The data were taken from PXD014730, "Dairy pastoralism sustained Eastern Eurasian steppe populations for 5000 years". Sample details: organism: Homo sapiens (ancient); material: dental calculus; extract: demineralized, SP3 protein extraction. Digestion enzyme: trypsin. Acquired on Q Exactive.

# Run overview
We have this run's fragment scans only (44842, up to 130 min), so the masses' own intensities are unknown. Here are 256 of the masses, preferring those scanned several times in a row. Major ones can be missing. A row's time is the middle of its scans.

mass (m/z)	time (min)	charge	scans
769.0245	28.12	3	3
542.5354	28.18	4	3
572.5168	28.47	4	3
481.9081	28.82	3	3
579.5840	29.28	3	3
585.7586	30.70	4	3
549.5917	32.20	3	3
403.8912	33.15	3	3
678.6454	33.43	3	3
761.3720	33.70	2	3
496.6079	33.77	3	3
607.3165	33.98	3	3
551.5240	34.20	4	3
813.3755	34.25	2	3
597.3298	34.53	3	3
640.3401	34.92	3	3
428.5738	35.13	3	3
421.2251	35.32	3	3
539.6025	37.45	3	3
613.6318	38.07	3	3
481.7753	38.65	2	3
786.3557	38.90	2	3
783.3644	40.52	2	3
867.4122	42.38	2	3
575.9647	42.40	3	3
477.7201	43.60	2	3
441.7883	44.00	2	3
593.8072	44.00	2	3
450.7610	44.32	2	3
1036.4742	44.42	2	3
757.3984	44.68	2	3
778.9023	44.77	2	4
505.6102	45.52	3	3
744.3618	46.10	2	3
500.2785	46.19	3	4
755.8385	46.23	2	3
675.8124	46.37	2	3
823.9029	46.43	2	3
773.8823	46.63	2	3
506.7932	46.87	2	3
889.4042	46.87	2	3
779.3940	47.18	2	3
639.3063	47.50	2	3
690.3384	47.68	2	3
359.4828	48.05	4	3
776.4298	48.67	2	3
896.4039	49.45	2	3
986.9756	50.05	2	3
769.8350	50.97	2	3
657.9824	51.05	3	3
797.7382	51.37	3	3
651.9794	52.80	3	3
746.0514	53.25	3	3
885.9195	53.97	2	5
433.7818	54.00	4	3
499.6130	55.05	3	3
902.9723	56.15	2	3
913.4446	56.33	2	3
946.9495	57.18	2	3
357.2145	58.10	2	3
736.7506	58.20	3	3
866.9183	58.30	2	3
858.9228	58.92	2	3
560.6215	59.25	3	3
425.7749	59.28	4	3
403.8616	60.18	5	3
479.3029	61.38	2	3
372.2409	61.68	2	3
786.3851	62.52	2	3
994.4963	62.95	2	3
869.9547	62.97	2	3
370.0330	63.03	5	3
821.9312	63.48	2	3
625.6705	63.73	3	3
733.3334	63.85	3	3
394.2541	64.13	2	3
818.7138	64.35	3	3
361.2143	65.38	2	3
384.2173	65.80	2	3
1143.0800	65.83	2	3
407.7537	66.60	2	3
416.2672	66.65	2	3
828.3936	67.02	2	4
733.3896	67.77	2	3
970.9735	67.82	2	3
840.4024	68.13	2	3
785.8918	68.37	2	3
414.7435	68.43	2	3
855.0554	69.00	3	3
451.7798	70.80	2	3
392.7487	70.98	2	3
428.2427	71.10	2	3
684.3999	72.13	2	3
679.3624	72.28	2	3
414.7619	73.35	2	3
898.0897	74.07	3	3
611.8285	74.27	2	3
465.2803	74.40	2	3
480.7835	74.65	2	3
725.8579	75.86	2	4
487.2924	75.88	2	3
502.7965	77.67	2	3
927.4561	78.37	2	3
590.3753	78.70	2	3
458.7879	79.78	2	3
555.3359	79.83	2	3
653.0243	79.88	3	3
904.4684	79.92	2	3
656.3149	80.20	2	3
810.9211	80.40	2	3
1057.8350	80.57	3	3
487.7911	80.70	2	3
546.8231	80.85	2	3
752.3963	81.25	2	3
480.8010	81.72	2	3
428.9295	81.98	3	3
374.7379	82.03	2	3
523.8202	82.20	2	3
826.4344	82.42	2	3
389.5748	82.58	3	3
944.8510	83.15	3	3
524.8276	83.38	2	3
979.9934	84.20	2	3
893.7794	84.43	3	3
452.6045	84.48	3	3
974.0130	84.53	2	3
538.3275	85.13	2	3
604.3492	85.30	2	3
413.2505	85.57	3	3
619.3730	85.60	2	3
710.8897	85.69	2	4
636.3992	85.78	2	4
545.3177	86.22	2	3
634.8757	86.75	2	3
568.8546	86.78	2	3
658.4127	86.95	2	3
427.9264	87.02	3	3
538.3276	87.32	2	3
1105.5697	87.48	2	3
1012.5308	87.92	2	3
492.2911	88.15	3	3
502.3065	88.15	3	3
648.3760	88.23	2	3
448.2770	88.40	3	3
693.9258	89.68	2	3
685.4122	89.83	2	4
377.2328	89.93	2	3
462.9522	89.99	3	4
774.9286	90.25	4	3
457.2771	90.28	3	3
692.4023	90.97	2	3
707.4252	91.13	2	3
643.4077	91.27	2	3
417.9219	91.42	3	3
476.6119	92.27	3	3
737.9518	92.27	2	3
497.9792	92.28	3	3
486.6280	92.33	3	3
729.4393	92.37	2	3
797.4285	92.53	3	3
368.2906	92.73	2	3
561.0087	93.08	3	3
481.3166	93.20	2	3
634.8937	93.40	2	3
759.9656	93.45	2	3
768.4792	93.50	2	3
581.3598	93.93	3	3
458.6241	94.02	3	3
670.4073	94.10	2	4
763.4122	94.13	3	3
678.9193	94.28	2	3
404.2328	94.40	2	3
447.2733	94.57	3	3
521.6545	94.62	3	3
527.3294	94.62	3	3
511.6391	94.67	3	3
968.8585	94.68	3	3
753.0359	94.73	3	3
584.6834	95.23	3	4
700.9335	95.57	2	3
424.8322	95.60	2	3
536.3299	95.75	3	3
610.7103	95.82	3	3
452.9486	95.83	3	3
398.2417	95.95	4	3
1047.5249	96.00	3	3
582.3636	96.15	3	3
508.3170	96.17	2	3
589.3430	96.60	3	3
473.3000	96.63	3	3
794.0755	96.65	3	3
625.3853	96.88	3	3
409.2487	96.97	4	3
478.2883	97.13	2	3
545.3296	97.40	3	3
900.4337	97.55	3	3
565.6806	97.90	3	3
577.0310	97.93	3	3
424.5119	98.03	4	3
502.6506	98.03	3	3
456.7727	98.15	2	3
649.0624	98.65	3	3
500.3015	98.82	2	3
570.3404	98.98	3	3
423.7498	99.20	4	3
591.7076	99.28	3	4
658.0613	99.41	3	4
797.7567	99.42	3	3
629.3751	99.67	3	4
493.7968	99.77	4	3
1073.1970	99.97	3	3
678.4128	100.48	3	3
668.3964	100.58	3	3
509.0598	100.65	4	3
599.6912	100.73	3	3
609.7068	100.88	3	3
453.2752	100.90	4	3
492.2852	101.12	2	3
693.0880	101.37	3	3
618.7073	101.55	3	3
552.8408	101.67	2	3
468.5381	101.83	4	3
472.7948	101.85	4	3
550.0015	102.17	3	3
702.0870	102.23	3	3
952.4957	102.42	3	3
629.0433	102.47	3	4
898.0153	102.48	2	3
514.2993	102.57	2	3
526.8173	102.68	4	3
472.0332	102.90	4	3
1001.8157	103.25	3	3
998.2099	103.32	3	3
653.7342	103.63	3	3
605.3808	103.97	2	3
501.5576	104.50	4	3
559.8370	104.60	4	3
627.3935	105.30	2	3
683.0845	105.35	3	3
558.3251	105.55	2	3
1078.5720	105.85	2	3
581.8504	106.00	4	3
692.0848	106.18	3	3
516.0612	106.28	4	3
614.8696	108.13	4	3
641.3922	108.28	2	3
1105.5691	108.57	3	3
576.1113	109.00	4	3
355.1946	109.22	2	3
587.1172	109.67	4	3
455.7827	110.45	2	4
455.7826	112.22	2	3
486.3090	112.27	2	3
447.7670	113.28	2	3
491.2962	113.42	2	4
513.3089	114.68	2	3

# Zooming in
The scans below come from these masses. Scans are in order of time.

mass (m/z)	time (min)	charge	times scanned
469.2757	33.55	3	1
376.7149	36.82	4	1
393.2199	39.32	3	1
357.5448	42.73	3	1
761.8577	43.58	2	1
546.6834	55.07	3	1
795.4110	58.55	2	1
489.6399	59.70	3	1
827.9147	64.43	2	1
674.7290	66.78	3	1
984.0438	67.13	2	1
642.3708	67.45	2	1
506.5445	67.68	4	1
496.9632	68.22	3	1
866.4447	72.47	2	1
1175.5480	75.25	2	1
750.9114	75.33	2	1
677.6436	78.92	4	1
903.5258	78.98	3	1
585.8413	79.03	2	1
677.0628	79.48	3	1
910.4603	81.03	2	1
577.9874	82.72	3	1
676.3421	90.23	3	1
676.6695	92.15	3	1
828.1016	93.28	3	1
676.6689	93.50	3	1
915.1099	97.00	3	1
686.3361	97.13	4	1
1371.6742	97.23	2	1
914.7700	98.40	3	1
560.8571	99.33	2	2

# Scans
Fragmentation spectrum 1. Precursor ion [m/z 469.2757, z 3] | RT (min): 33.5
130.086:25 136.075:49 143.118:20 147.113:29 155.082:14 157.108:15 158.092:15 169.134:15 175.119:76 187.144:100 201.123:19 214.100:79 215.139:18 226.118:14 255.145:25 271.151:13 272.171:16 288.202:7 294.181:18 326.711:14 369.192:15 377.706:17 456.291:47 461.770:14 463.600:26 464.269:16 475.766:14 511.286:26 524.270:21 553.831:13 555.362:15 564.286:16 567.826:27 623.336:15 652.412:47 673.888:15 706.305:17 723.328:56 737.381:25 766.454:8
Match: RNRNVNPVALPR (99%)
Peaks accounted for: 157.108 y1-18, 158.092 y1-17, 175.119 y1, 255.145 y2-17, 271.151 b2, 272.171 y2, 326.711 y6^2, 369.192 b6-17^2, 377.706 b6^2, 456.291 y4, 463.600 precursor-17^3, 475.766 b8^2, 511.286 b9^2, 524.270 b4-17, 555.362 y5, 567.826 b10^2, 623.336 b5-17, 652.412 y6, 737.381 b6-17, 766.454 y7

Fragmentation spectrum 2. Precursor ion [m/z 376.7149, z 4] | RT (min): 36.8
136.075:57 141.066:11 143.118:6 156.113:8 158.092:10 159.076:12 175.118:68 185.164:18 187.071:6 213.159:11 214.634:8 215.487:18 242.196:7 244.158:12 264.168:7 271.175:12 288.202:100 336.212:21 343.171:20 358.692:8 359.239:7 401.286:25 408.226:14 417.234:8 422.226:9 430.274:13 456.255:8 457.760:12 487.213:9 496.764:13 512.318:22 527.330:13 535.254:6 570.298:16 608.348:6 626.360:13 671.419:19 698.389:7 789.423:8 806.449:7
Match: GERINKYNQLLR (99%)
Peaks accounted for: 136.075 immonium Y, 158.092 y1-17, 159.076 a2, 175.118 y1, 187.071 b2, 271.175 y2-17, 288.202 y2, 343.171 b3, 401.286 y3, 422.226 b7-18^2, 456.255 b4, 512.318 y4-17, 570.298 b5, 626.360 y5-17, 698.389 b6, 789.423 y6-17, 806.449 y6

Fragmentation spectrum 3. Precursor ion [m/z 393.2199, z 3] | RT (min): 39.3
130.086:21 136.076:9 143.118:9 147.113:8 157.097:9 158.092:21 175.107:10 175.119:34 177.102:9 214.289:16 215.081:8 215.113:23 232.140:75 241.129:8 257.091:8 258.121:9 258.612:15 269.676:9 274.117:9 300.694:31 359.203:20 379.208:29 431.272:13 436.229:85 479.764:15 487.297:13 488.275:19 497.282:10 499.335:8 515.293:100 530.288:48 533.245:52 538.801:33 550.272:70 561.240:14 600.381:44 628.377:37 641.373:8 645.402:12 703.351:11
Match: TTRVGINGFGR (99%)
Peaks accounted for: 157.097 internal VG, 158.092 y1-17, 175.107 a2, 175.119 y1, 215.113 y2-17, 232.140 y2, 359.203 b3, 379.208 y3, 436.229 y4, 479.764 y9-17^2, 487.297 a5, 488.275 y9^2, 497.282 b5-18, 515.293 b5, 530.288 y10-17^2, 533.245 y5-17, 538.801 y10^2, 550.272 y5, 600.381 a6, 628.377 b6, 703.351 y7-17

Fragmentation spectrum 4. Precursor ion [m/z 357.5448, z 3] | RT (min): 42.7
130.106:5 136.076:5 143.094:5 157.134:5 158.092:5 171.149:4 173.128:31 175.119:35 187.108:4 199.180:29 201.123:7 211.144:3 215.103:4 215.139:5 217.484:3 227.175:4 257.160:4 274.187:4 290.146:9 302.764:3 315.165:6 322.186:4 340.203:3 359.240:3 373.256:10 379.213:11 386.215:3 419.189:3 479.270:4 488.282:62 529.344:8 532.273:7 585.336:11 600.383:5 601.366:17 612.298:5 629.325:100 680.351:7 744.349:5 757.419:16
Match: ISIKPLEDR (99%)
Peaks accounted for: 158.092 y1-17, 173.128 a2, 175.119 y1, 201.123 b2, 211.144 internal PL, 290.146 y2, 315.165 y5^2, 379.213 y6^2, 419.189 y3, 479.270 y8^2, 532.273 y4, 612.298 y5-17, 629.325 y5, 757.419 y6

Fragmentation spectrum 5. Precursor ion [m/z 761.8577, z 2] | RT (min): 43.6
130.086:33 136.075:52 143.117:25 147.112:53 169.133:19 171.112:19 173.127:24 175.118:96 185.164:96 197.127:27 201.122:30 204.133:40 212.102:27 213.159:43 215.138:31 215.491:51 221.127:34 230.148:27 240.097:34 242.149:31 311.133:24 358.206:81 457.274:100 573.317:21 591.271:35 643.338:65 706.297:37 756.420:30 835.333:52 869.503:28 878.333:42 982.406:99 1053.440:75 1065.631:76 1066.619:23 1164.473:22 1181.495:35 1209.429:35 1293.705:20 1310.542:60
Match: VIEQAFEDEEASR (99%)
Peaks accounted for: 175.118 y1, 185.164 a2, 213.159 b2, 591.271 y5, 706.297 y6, 835.333 y7, 982.406 y8, 1053.440 y9, 1164.473 y10-17, 1181.495 y10, 1310.542 y11

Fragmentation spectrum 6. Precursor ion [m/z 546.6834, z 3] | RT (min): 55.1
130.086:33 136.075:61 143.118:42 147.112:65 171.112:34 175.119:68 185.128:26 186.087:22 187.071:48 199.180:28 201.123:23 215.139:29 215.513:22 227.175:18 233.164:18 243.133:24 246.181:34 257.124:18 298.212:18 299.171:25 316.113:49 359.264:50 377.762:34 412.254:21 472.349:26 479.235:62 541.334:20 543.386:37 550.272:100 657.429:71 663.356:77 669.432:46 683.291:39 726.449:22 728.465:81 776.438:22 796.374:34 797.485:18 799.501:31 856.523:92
Match: DIAKLLPSASGLLVLK (55%)
Peaks accounted for: 130.086 y1-17, 147.112 y1, 201.123 a2, 359.264 y3, 472.349 y4, 541.334 b5

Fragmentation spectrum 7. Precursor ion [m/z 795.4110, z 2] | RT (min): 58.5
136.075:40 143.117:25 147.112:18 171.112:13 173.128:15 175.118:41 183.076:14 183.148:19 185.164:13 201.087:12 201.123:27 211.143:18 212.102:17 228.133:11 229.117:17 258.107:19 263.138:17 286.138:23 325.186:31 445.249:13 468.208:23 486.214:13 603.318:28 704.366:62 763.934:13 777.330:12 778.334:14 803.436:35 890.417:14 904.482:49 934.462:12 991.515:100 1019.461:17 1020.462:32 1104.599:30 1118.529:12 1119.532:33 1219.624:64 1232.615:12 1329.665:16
Match: EAGIDLSTVTGTGVGGR (99%)
Peaks accounted for: 143.117 internal GI-28, 171.112 internal GI, 173.128 internal LS-28, 175.118 y1, 183.076 b2-18, 201.087 b2, 201.123 internal LS, 229.117 internal ID, 258.107 b3, 286.138 internal GID, 445.249 y5, 468.208 b5-18, 486.214 b5, 603.318 y7, 704.366 y8, 803.436 y9, 904.482 y10, 991.515 y11, 1104.599 y12, 1219.624 y13

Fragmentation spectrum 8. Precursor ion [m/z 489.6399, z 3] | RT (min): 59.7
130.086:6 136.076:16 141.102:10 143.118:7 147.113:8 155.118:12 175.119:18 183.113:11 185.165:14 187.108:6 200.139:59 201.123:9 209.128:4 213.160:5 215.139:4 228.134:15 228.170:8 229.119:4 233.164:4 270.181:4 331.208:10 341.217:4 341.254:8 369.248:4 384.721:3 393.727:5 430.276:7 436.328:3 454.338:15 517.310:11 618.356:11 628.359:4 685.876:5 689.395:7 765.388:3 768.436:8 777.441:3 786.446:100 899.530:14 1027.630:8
Match: NIIVKIPATSVGVR (99%)
Peaks accounted for: 175.119 y1, 185.165 internal IV-28, 187.108 internal SV, 200.139 a2, 213.160 internal IV, 228.134 b2, 228.170 internal VK, 331.208 y3, 341.217 b3, 341.254 internal IVK, 384.721 y8-18^2, 393.727 y8^2, 430.276 y4, 454.338 internal IIVK, 517.310 y5, 618.356 y6, 689.395 y7, 768.436 y8-18, 786.446 y8, 899.530 y9, 1027.630 y10

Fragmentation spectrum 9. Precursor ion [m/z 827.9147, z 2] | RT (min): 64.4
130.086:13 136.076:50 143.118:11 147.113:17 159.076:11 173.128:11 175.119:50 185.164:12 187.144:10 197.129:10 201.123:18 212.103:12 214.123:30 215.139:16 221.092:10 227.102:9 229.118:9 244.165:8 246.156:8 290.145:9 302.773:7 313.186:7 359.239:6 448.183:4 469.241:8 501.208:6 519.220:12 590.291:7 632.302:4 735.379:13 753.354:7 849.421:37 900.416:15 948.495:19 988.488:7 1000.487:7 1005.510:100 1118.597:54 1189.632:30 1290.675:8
Match: YGSGTALGVNGW[Dioxidation]ELAK (85%)
Peaks accounted for: 130.086 y1-17, 136.076 immonium Y, 147.113 y1, 159.076 internal GT, 201.123 y2-17, 214.123 internal VN, 221.092 b2, 448.183 b5-18, 519.220 b6-18, 632.302 b7-18, 735.379 y6, 849.421 y7, 948.495 y8, 988.488 y9-17, 1005.510 y9, 1118.597 y10, 1189.632 y11, 1290.675 y12

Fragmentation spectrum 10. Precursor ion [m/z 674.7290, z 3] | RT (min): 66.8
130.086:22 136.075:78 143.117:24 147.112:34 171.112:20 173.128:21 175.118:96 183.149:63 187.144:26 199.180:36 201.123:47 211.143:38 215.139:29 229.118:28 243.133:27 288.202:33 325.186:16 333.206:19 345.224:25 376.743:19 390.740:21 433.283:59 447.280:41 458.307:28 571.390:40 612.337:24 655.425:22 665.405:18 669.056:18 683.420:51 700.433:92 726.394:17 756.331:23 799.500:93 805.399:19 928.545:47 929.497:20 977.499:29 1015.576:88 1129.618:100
Match: VERGKLPINSEVEILGIR (50%); alternatively VERGKLPLNSEVEILGIR (50%)
The sequence fits with Ile and with Leu.
Peaks accounted for (best match): 143.117 internal LG-28, 171.112 internal LG, 175.118 y1, 183.149 internal LP-28, 201.123 a2, 211.143 internal LP, 215.139 internal EI-28, 229.118 b2, 243.133 internal EI, 288.202 y2, 325.186 internal PIN, 333.206 b6-18^2, 345.224 y3, 390.740 b7^2, 447.280 b8^2, 458.307 y4, 571.390 y5, 612.337 b11^2, 655.425 a6, 665.405 b6-18, 669.056 precursor-17^3, 683.420 b6, 700.433 y6, 726.394 b13^2, 799.500 y7, 928.545 y8, 1015.576 y9, 1129.618 y10

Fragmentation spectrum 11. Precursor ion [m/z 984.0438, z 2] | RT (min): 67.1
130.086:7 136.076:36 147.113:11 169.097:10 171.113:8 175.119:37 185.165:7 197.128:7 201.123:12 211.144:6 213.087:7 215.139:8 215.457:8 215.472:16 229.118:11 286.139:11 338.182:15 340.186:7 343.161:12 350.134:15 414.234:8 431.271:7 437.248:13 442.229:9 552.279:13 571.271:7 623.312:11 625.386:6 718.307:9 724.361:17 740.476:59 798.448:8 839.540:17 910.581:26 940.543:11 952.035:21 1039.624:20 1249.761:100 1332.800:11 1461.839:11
Match: GDLGVEM[Oxidation]PLEAVPLVQKR (90%)
Peaks accounted for: 171.113 internal LG, 175.119 y1, 197.128 internal VP, 201.123 internal DL-28, 211.144 internal PL, 229.118 internal DL, 286.139 b3, 340.186 internal PLE, 343.161 b4, 414.234 a5, 431.271 y3, 442.229 b5, 571.271 b6, 625.386 y11^2, 718.307 b7, 740.476 y6, 839.540 y7, 910.581 y8, 952.035 precursor-64^2, 1039.624 y9, 1249.761 y11, 1332.800 y12-64, 1461.839 y13-64

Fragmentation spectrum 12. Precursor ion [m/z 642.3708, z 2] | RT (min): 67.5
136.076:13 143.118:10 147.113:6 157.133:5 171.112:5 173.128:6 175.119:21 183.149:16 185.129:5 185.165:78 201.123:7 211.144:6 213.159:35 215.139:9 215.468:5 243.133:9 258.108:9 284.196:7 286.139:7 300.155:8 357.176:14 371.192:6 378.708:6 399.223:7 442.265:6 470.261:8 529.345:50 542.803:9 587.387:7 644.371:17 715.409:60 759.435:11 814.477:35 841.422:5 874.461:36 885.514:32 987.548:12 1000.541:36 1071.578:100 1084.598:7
Match: VIADAVADGLLAR (99%)
Peaks accounted for: 143.118 internal AV-28, 157.133 internal IA-28, 171.112 internal AV, 175.119 y1, 185.129 internal IA, 185.165 a2, 213.159 b2, 258.108 internal ADA, 284.196 b3, 286.139 internal DAV, 300.155 internal IAD, 357.176 internal ADAV, 371.192 internal IADA, 399.223 b4, 442.265 a5, 470.261 b5, 529.345 y5, 644.371 y6, 715.409 y7, 814.477 y8, 885.514 y9, 1000.541 y10, 1071.578 y11

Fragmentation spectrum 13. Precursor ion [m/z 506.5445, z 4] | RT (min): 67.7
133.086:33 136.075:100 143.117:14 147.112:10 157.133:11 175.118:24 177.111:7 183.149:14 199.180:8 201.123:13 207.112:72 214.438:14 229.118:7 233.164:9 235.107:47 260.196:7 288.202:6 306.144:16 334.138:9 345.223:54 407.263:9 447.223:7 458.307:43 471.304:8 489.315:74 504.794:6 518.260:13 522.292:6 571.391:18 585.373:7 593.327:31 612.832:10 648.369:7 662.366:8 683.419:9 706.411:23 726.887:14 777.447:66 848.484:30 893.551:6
Match: VERGKLPIN[Deamidated]SEVEILGIR (85%); alternatively VERGKLPLN[Deamidated]SEVEILGIR (15%)
The sequence fits with Ile and with Leu.
Peaks accounted for (best match): 175.118 y1, 201.123 a2, 229.118 b2, 288.202 y2, 345.223 y3, 458.307 y4, 504.794 b9^2, 571.391 y5, 612.832 b11^2, 662.366 b12^2, 683.419 b6, 726.887 b13^2, 893.551 b8

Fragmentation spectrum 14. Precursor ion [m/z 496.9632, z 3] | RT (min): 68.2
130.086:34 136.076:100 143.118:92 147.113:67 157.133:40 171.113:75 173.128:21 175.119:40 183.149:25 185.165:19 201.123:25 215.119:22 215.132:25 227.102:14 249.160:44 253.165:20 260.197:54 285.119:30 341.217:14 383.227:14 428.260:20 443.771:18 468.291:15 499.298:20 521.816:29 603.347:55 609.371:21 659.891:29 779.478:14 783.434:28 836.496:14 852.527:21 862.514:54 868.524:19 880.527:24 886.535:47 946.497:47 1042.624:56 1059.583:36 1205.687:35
Match: VALYGVDRLIELK (99%)
Peaks accounted for: 130.086 y1-17, 136.076 immonium Y, 143.118 a2, 147.113 y1, 171.113 b2, 260.197 y2, 443.771 y7^2, 521.816 y9^2, 603.347 b6, 659.891 y11^2, 868.524 y7-18, 886.535 y7, 1042.624 y9, 1205.687 y10

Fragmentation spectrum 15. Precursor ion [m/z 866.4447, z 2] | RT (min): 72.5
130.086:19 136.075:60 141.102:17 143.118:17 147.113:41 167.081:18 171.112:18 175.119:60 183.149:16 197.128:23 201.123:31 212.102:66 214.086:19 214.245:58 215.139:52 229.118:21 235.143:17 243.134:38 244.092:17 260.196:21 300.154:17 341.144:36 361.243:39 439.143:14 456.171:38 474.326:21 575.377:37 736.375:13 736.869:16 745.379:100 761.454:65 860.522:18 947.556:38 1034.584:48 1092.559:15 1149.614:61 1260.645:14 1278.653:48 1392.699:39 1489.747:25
Match: IEPNEDSSVWTITLK (99%)
Peaks accounted for: 130.086 y1-17, 147.113 y1, 212.102 internal PN, 215.139 a2, 243.134 b2, 244.092 internal NE, 260.196 y2, 341.144 internal EPN, 361.243 y3, 456.171 internal PNED, 474.326 y4, 575.377 y5, 736.375 y13-18^2, 736.869 y13-17^2, 745.379 y13^2, 761.454 y6, 860.522 y7, 947.556 y8, 1034.584 y9, 1149.614 y10, 1260.645 y11-18, 1278.653 y11, 1392.699 y12, 1489.747 y13

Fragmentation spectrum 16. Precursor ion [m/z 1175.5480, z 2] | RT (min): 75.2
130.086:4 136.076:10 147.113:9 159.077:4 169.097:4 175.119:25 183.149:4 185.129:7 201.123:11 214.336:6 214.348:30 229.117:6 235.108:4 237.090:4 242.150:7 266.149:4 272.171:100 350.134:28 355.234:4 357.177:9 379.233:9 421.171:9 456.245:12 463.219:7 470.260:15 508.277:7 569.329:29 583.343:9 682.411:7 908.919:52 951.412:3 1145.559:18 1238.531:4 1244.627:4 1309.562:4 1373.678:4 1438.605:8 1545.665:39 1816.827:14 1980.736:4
Match: SFDIAPPAIEAGTEFSQDSDPR (90%)
Peaks accounted for: 159.077 internal GT, 169.097 internal AP, 175.119 y1, 185.129 internal IA, 201.123 internal DI-28, 229.117 internal DI, 235.108 b2, 266.149 internal APP, 272.171 y2, 350.134 b3, 379.233 internal IAPP, 463.219 b4, 508.277 internal PPAIE, 908.919 y17^2, 951.412 y8, 1238.531 y11, 1309.562 y12, 1438.605 y13, 1816.827 y17

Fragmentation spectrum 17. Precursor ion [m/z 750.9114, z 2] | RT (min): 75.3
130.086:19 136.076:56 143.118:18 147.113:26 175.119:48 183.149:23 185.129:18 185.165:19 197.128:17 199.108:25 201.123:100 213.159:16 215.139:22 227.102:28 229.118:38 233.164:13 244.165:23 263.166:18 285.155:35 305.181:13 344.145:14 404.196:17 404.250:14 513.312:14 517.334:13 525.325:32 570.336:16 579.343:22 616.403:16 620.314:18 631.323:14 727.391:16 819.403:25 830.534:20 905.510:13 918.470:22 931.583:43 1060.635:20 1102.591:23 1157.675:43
Match: DLDPETTLVIVASK (99%)
Peaks accounted for: 130.086 y1-17, 147.113 y1, 185.165 internal LV-28, 197.128 internal TL-18, 199.108 internal PE-28, 201.123 a2, 213.159 internal LV, 215.139 internal TL, 227.102 internal PE, 229.118 b2, 305.181 y3, 344.145 b3, 404.250 y4, 517.334 y5, 570.336 y11-18^2, 579.343 y11^2, 616.403 y6, 830.534 y8, 931.583 y9, 1157.675 y11

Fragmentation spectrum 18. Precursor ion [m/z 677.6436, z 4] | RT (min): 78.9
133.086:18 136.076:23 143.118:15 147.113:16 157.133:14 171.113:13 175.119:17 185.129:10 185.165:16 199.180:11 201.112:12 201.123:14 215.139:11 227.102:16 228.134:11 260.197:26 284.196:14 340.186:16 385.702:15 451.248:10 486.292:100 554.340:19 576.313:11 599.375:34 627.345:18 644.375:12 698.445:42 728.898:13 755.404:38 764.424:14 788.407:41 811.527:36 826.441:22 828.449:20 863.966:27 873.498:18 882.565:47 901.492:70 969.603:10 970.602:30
Match: ARAAALSM[Oxidation]IPTKTGAAQAVALVIPELK (99%)
Peaks accounted for: 143.118 internal AV-28, 147.113 y1, 157.133 internal AL-28, 171.113 internal AV, 185.129 internal AL, 201.123 internal LS, 227.102 internal PE, 260.197 y2, 284.196 internal VAL, 340.186 internal IPE, 385.702 b8-18^2, 451.248 b9^2, 486.292 y4, 554.340 b6, 576.313 b18^3, 599.375 y5, 698.445 y6, 728.898 b15^2, 764.424 b16^2, 788.407 b8, 811.527 y7, 828.449 b17^2, 863.966 b18^2, 873.498 a9, 882.565 y8, 901.492 b9

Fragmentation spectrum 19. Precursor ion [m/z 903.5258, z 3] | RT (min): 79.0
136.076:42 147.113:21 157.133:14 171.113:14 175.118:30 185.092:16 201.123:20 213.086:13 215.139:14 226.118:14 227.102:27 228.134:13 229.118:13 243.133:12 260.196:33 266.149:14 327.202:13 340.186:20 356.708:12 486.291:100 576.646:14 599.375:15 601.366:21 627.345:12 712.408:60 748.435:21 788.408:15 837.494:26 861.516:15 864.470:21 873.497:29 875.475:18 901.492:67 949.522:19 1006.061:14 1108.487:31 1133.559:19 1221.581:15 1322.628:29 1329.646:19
Match: ARAAALSM[Oxidation]IPTKTGAAQAVALVIPELK isolated at M+1 (35%); alternatively ARAAALSM[Oxidation]IPTKTGAAQ[Deamidated]AVALVIPELK (25%)
Either deamidation, or the instrument picked a heavier isotope.
Peaks accounted for (best match): 147.113 y1, 260.196 y2, 327.202 internal PTK, 340.186 internal IPE, 486.291 y4, 599.375 y5, 788.408 b8, 837.494 b9-64, 873.497 a9, 901.492 b9

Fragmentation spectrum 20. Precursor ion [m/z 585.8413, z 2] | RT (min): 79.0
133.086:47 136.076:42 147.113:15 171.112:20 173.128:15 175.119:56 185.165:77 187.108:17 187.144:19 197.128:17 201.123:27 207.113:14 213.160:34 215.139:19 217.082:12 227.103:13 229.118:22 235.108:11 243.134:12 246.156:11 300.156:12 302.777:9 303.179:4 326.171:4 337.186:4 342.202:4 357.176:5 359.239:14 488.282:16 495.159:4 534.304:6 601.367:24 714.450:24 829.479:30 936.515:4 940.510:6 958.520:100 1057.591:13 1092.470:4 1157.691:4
Match: LVEDLLQ[Deamidated]LAR (99%)
Peaks accounted for: 175.119 y1, 185.165 a2, 201.123 internal VE-28, 213.160 b2, 215.139 internal LQ[Deamidated]-28, 229.118 internal VE, 243.134 internal LQ[Deamidated], 246.156 y2, 342.202 b3, 359.239 y3, 488.282 y4, 601.367 y5, 714.450 y6, 829.479 y7, 940.510 y8-18, 958.520 y8, 1057.591 y9

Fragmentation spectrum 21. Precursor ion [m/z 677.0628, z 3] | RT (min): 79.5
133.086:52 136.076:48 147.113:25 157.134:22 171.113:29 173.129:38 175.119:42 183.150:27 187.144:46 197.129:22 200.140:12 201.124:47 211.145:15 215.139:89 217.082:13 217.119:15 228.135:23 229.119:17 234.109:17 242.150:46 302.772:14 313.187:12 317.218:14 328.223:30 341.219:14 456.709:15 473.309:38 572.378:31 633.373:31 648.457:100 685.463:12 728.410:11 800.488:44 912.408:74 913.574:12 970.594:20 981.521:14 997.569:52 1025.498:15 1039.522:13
Match: VTNFKPIASTGLDLVGVGLK (90%)
Peaks accounted for: 147.113 y1, 173.129 a2, 201.124 b2, 313.187 internal VGVG, 317.218 y3, 473.309 y5, 572.378 y6, 685.463 y7, 800.488 y8, 913.574 y9, 970.594 y10

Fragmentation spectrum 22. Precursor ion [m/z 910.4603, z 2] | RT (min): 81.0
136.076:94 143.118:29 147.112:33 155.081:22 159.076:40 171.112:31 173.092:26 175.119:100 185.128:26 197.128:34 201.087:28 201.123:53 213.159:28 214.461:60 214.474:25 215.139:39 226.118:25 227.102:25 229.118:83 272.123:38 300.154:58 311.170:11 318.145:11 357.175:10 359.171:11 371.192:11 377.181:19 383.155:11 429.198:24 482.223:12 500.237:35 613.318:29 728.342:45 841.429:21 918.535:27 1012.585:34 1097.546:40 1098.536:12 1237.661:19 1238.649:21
Match: VEAEALDIAQGIQFTSAG (99%)
Peaks accounted for: 201.123 a2, 229.118 b2, 272.123 internal AEA, 300.154 b3, 359.171 internal QFT-18, 377.181 internal QFT, 429.198 b4, 482.223 y5, 500.237 b5, 613.318 b6, 728.342 b7, 841.429 b8, 1097.546 b11

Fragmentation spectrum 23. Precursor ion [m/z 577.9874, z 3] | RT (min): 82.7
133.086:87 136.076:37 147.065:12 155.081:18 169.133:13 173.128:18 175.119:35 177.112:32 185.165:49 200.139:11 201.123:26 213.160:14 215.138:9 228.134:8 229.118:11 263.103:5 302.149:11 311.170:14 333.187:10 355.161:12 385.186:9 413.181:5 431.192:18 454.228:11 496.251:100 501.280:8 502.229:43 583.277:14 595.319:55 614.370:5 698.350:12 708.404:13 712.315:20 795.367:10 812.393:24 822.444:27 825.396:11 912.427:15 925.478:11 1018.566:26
Match: LVPGFEAPVNLVYSAR (99%)
Peaks accounted for: 136.076 immonium Y, 155.081 internal PG, 175.119 y1, 185.165 a2, 200.139 internal NL-28, 213.160 b2, 228.134 internal NL, 302.149 internal PGF, 311.170 internal PVN, 333.187 y3, 431.192 internal PGFE, 496.251 y4, 502.229 internal PGFEA, 595.319 y5, 708.404 y6, 822.444 y7, 1018.566 y9

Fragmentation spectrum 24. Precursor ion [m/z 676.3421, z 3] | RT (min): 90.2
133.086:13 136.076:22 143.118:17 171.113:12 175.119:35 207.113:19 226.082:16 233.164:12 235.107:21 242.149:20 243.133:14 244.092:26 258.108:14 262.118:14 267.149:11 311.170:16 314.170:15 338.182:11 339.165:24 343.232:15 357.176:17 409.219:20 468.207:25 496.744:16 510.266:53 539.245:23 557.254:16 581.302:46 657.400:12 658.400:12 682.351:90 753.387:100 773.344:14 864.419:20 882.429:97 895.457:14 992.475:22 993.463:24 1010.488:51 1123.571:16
Match: ENLEAISFLQEATATAYR (99%)
Peaks accounted for: 136.076 immonium Y, 175.119 y1, 207.113 internal SF-28, 226.082 b2-18, 235.107 internal SF, 242.149 internal LQ, 243.133 internal LE, 244.092 b2, 258.108 internal QE, 314.170 internal LEA, 338.182 y2, 339.165 b3-18, 357.176 b3, 409.219 y3, 468.207 b4-18, 496.744 y9-18^2, 510.266 y4, 539.245 b5-18, 557.254 b5, 581.302 y5, 682.351 y6, 753.387 y7, 864.419 y8-18, 882.429 y8, 992.475 y9-18, 993.463 y9-17, 1010.488 y9, 1123.571 y10

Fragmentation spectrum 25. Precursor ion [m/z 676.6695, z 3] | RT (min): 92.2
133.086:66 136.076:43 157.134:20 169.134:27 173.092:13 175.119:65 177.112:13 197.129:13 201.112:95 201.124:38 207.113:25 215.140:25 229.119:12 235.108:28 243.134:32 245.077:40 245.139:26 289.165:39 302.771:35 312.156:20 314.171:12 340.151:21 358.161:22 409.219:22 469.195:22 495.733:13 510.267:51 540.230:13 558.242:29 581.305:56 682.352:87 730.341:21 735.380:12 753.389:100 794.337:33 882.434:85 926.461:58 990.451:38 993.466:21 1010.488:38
Compared with scan 24, this peptide measures about 0.98 Da heavier. The peaks in common include that scan's y1, y3, y4, y5, y6, y7, y8 and y9. Moved by the same mass: that scan's b2 to 245.077, b3 to 358.161, b5 to 558.242.
Match: EN[Deamidated]LEAISFLQEATATAYR (98%)
Peaks accounted for: 136.076 immonium Y, 173.092 internal AT, 175.119 y1, 201.124 internal IS, 207.113 internal SF-28, 215.140 internal LE-28, 229.119 internal N[Deamidated]L, 235.108 internal SF, 243.134 internal LE, 245.077 b2, 314.171 internal LEA, 340.151 b3-18, 358.161 b3, 409.219 y3, 469.195 b4-18, 510.267 y4, 540.230 b5-18, 558.242 b5, 581.305 y5, 682.352 y6, 735.380 y7-18, 753.389 y7, 882.434 y8, 993.466 y9-17, 1010.488 y9

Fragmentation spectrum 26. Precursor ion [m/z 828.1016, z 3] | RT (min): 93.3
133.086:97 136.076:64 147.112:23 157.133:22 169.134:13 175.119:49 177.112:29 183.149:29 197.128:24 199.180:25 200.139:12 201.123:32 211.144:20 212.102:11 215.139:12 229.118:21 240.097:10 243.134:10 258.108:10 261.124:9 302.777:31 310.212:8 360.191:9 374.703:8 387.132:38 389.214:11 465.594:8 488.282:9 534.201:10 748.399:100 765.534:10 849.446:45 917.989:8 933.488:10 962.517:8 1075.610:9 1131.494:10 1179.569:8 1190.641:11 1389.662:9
Match: EQM[Oxidation]FETGIKVIDLLTPYVQGGK (90%)
Peaks accounted for: 136.076 immonium Y, 147.112 y1, 197.128 internal LT-18, 201.123 internal ID-28, 215.139 internal LT, 229.118 internal ID, 240.097 b2-18, 258.108 b2, 261.124 internal PY, 360.191 internal PYV, 374.703 y7^2, 387.132 b3-18, 389.214 y4, 488.282 y5, 534.201 b4-18, 748.399 y7, 849.446 y8, 1075.610 y10, 1179.569 b10, 1190.641 y11, 1389.662 b12-18

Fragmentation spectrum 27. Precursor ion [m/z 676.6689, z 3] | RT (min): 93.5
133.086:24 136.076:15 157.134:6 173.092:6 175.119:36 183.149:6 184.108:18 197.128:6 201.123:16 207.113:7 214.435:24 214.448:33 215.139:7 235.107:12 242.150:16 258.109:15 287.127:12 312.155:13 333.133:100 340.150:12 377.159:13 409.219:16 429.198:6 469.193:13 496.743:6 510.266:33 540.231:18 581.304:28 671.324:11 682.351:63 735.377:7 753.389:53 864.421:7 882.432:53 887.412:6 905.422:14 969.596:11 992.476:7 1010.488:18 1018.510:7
The same precursor as scan 25. Shared peaks include that scan's y1, y3, y4, y5, y6, y7, y8 and y9.
Match: EN[Deamidated]LEAISFLQEATATAYR (95%)
Peaks accounted for: 136.076 immonium Y, 173.092 internal AT, 175.119 y1, 201.123 internal IS, 207.113 internal SF-28, 235.107 internal SF, 242.150 internal LQ, 258.109 internal QE, 340.150 b3-18, 409.219 y3, 429.198 internal N[Deamidated]LEA, 469.193 b4-18, 496.743 y9-18^2, 510.266 y4, 540.231 b5-18, 581.304 y5, 671.324 b6, 682.351 y6, 735.377 y7-18, 753.389 y7, 864.421 y8-18, 882.432 y8, 887.412 b8-18, 905.422 b8, 992.476 y9-18, 1010.488 y9, 1018.510 b9

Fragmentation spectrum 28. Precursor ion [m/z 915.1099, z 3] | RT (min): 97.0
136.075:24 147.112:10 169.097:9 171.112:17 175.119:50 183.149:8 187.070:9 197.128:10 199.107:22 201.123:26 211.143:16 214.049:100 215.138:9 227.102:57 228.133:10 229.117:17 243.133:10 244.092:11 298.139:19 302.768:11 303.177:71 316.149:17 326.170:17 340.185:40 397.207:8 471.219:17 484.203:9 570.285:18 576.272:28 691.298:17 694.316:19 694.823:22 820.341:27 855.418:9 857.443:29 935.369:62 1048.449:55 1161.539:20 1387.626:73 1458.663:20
Match: GVQDAVDAVTDVIAPELIDEDASDQR isolated at M+2 (99%)
Peaks accounted for: 169.097 internal AP, 171.112 internal AV, 175.119 y1, 187.070 internal DA, 199.107 internal PE-28, 201.123 internal VT, 215.138 internal EL-28, 227.102 internal PE, 228.133 internal VQ, 229.117 internal ID, 243.133 internal EL, 244.092 internal QD, 298.139 internal APE, 303.177 y2, 316.149 internal VTD, 340.185 internal PEL, 471.219 b5, 570.285 b6, 576.272 y5, 691.298 y6, 694.316 y12^2, 694.823 y12^2 13C, 820.341 y7, 855.418 b9, 935.369 y8, 1048.449 y9, 1161.539 y10, 1387.626 y12, 1458.663 y13

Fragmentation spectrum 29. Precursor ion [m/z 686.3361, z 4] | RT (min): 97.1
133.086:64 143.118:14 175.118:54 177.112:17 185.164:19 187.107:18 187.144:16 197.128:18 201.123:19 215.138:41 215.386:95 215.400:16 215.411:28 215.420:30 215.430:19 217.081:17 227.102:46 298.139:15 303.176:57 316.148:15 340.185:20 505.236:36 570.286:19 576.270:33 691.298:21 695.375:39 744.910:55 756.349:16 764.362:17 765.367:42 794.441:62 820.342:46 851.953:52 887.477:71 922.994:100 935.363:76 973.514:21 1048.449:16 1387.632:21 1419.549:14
Match: GVQDAVDAVTDVIAPELIDEDASDQR isolated at M+1 (90%)
Peaks accounted for: 175.118 y1, 298.139 internal APE, 303.176 y2, 316.148 internal VTD, 340.185 internal PEL, 505.236 y4, 570.286 b6, 576.270 y5, 691.298 y6, 756.349 b8, 820.342 y7, 935.363 y8, 1048.449 y9, 1387.632 y12

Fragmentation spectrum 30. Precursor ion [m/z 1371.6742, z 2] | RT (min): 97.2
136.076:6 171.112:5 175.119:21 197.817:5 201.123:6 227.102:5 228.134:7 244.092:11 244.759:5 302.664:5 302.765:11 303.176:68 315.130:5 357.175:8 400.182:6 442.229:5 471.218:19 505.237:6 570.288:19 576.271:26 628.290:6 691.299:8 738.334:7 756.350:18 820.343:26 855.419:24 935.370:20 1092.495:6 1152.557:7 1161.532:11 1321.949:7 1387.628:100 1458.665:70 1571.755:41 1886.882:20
Match: GVQDAVDAVTDVIAPELIDEDASDQR isolated at M+1 (90%)
Peaks accounted for: 171.112 internal AV, 175.119 y1, 201.123 internal VT, 227.102 internal PE, 228.134 internal VQ, 244.092 internal QD, 303.176 y2, 315.130 internal QDA, 357.175 internal AVDA, 400.182 b4, 471.218 b5, 505.237 y4, 570.288 b6, 576.271 y5, 691.299 y6, 738.334 b8-18, 756.350 b8, 820.343 y7, 855.419 b9, 935.370 y8, 1152.557 b12-18, 1161.532 y10, 1387.628 y12, 1458.665 y13, 1571.755 y14, 1886.882 y17

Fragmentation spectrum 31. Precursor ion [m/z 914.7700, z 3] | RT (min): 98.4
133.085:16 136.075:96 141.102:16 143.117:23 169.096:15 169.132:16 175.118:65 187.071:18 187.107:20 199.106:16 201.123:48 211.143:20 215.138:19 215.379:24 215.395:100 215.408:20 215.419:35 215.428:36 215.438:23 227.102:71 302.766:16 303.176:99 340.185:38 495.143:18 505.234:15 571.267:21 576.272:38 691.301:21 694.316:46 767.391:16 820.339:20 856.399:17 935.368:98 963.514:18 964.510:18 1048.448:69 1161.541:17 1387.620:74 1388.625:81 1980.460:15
Match: GVQ[Deamidated]DAVDAVTDVIAPELIDEDASDQR (80%)
Peaks accounted for: 141.102 internal AP-28, 169.096 internal AP, 175.118 y1, 187.071 internal DA, 199.106 internal PE-28, 201.123 internal VT, 227.102 internal PE, 303.176 y2, 340.185 internal PEL, 505.234 y4, 571.267 b6, 576.272 y5, 691.301 y6, 694.316 y12^2, 820.339 y7, 856.399 b9, 935.368 y8, 1048.448 y9, 1161.541 y10, 1387.620 y12, 1388.625 y12 13C

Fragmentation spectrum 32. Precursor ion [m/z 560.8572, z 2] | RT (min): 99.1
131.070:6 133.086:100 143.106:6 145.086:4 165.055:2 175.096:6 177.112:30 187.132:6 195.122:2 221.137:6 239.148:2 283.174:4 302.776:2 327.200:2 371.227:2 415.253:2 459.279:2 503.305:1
Match: unassigned

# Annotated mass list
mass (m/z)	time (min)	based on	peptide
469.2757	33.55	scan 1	RNRNVNPVALPR
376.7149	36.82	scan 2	GERINKYNQLLR
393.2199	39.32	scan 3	TTRVGINGFGR
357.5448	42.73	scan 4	ISIKPLEDR
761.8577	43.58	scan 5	VIEQAFEDEEASR
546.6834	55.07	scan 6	DIAKLLPSASGLLVLK (uncertain)
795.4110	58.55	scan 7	EAGIDLSTVTGTGVGGR
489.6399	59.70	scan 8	NIIVKIPATSVGVR
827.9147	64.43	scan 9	YGSGTALGVNGW[Dioxidation]ELAK
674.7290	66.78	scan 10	VERGKLPINSEVEILGIR (I or L uncertain)
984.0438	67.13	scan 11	GDLGVEM[Oxidation]PLEAVPLVQKR
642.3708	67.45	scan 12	VIADAVADGLLAR
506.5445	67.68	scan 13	VERGKLPIN[Deamidated]SEVEILGIR
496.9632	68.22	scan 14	VALYGVDRLIELK
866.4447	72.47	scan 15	IEPNEDSSVWTITLK
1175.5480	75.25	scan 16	SFDIAPPAIEAGTEFSQDSDPR
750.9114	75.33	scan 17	DLDPETTLVIVASK
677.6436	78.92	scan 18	ARAAALSM[Oxidation]IPTKTGAAQAVALVIPELK
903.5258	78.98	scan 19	ARAAALSM[Oxidation]IPTKTGAAQAVALVIPELK isolated at M+1 (only a guess)
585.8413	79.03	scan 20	LVEDLLQ[Deamidated]LAR
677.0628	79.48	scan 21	VTNFKPIASTGLDLVGVGLK
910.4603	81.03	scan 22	VEAEALDIAQGIQFTSAG
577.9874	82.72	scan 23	LVPGFEAPVNLVYSAR
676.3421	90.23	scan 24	ENLEAISFLQEATATAYR
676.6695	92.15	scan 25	EN[Deamidated]LEAISFLQEATATAYR
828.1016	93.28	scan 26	EQM[Oxidation]FETGIKVIDLLTPYVQGGK
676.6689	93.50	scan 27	EN[Deamidated]LEAISFLQEATATAYR
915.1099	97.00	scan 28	GVQDAVDAVTDVIAPELIDEDASDQR isolated at M+2
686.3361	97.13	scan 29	GVQDAVDAVTDVIAPELIDEDASDQR isolated at M+1
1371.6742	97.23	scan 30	GVQDAVDAVTDVIAPELIDEDASDQR isolated at M+1
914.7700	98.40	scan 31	GVQ[Deamidated]DAVDAVTDVIAPELIDEDASDQR (uncertain)
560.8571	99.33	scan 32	not assigned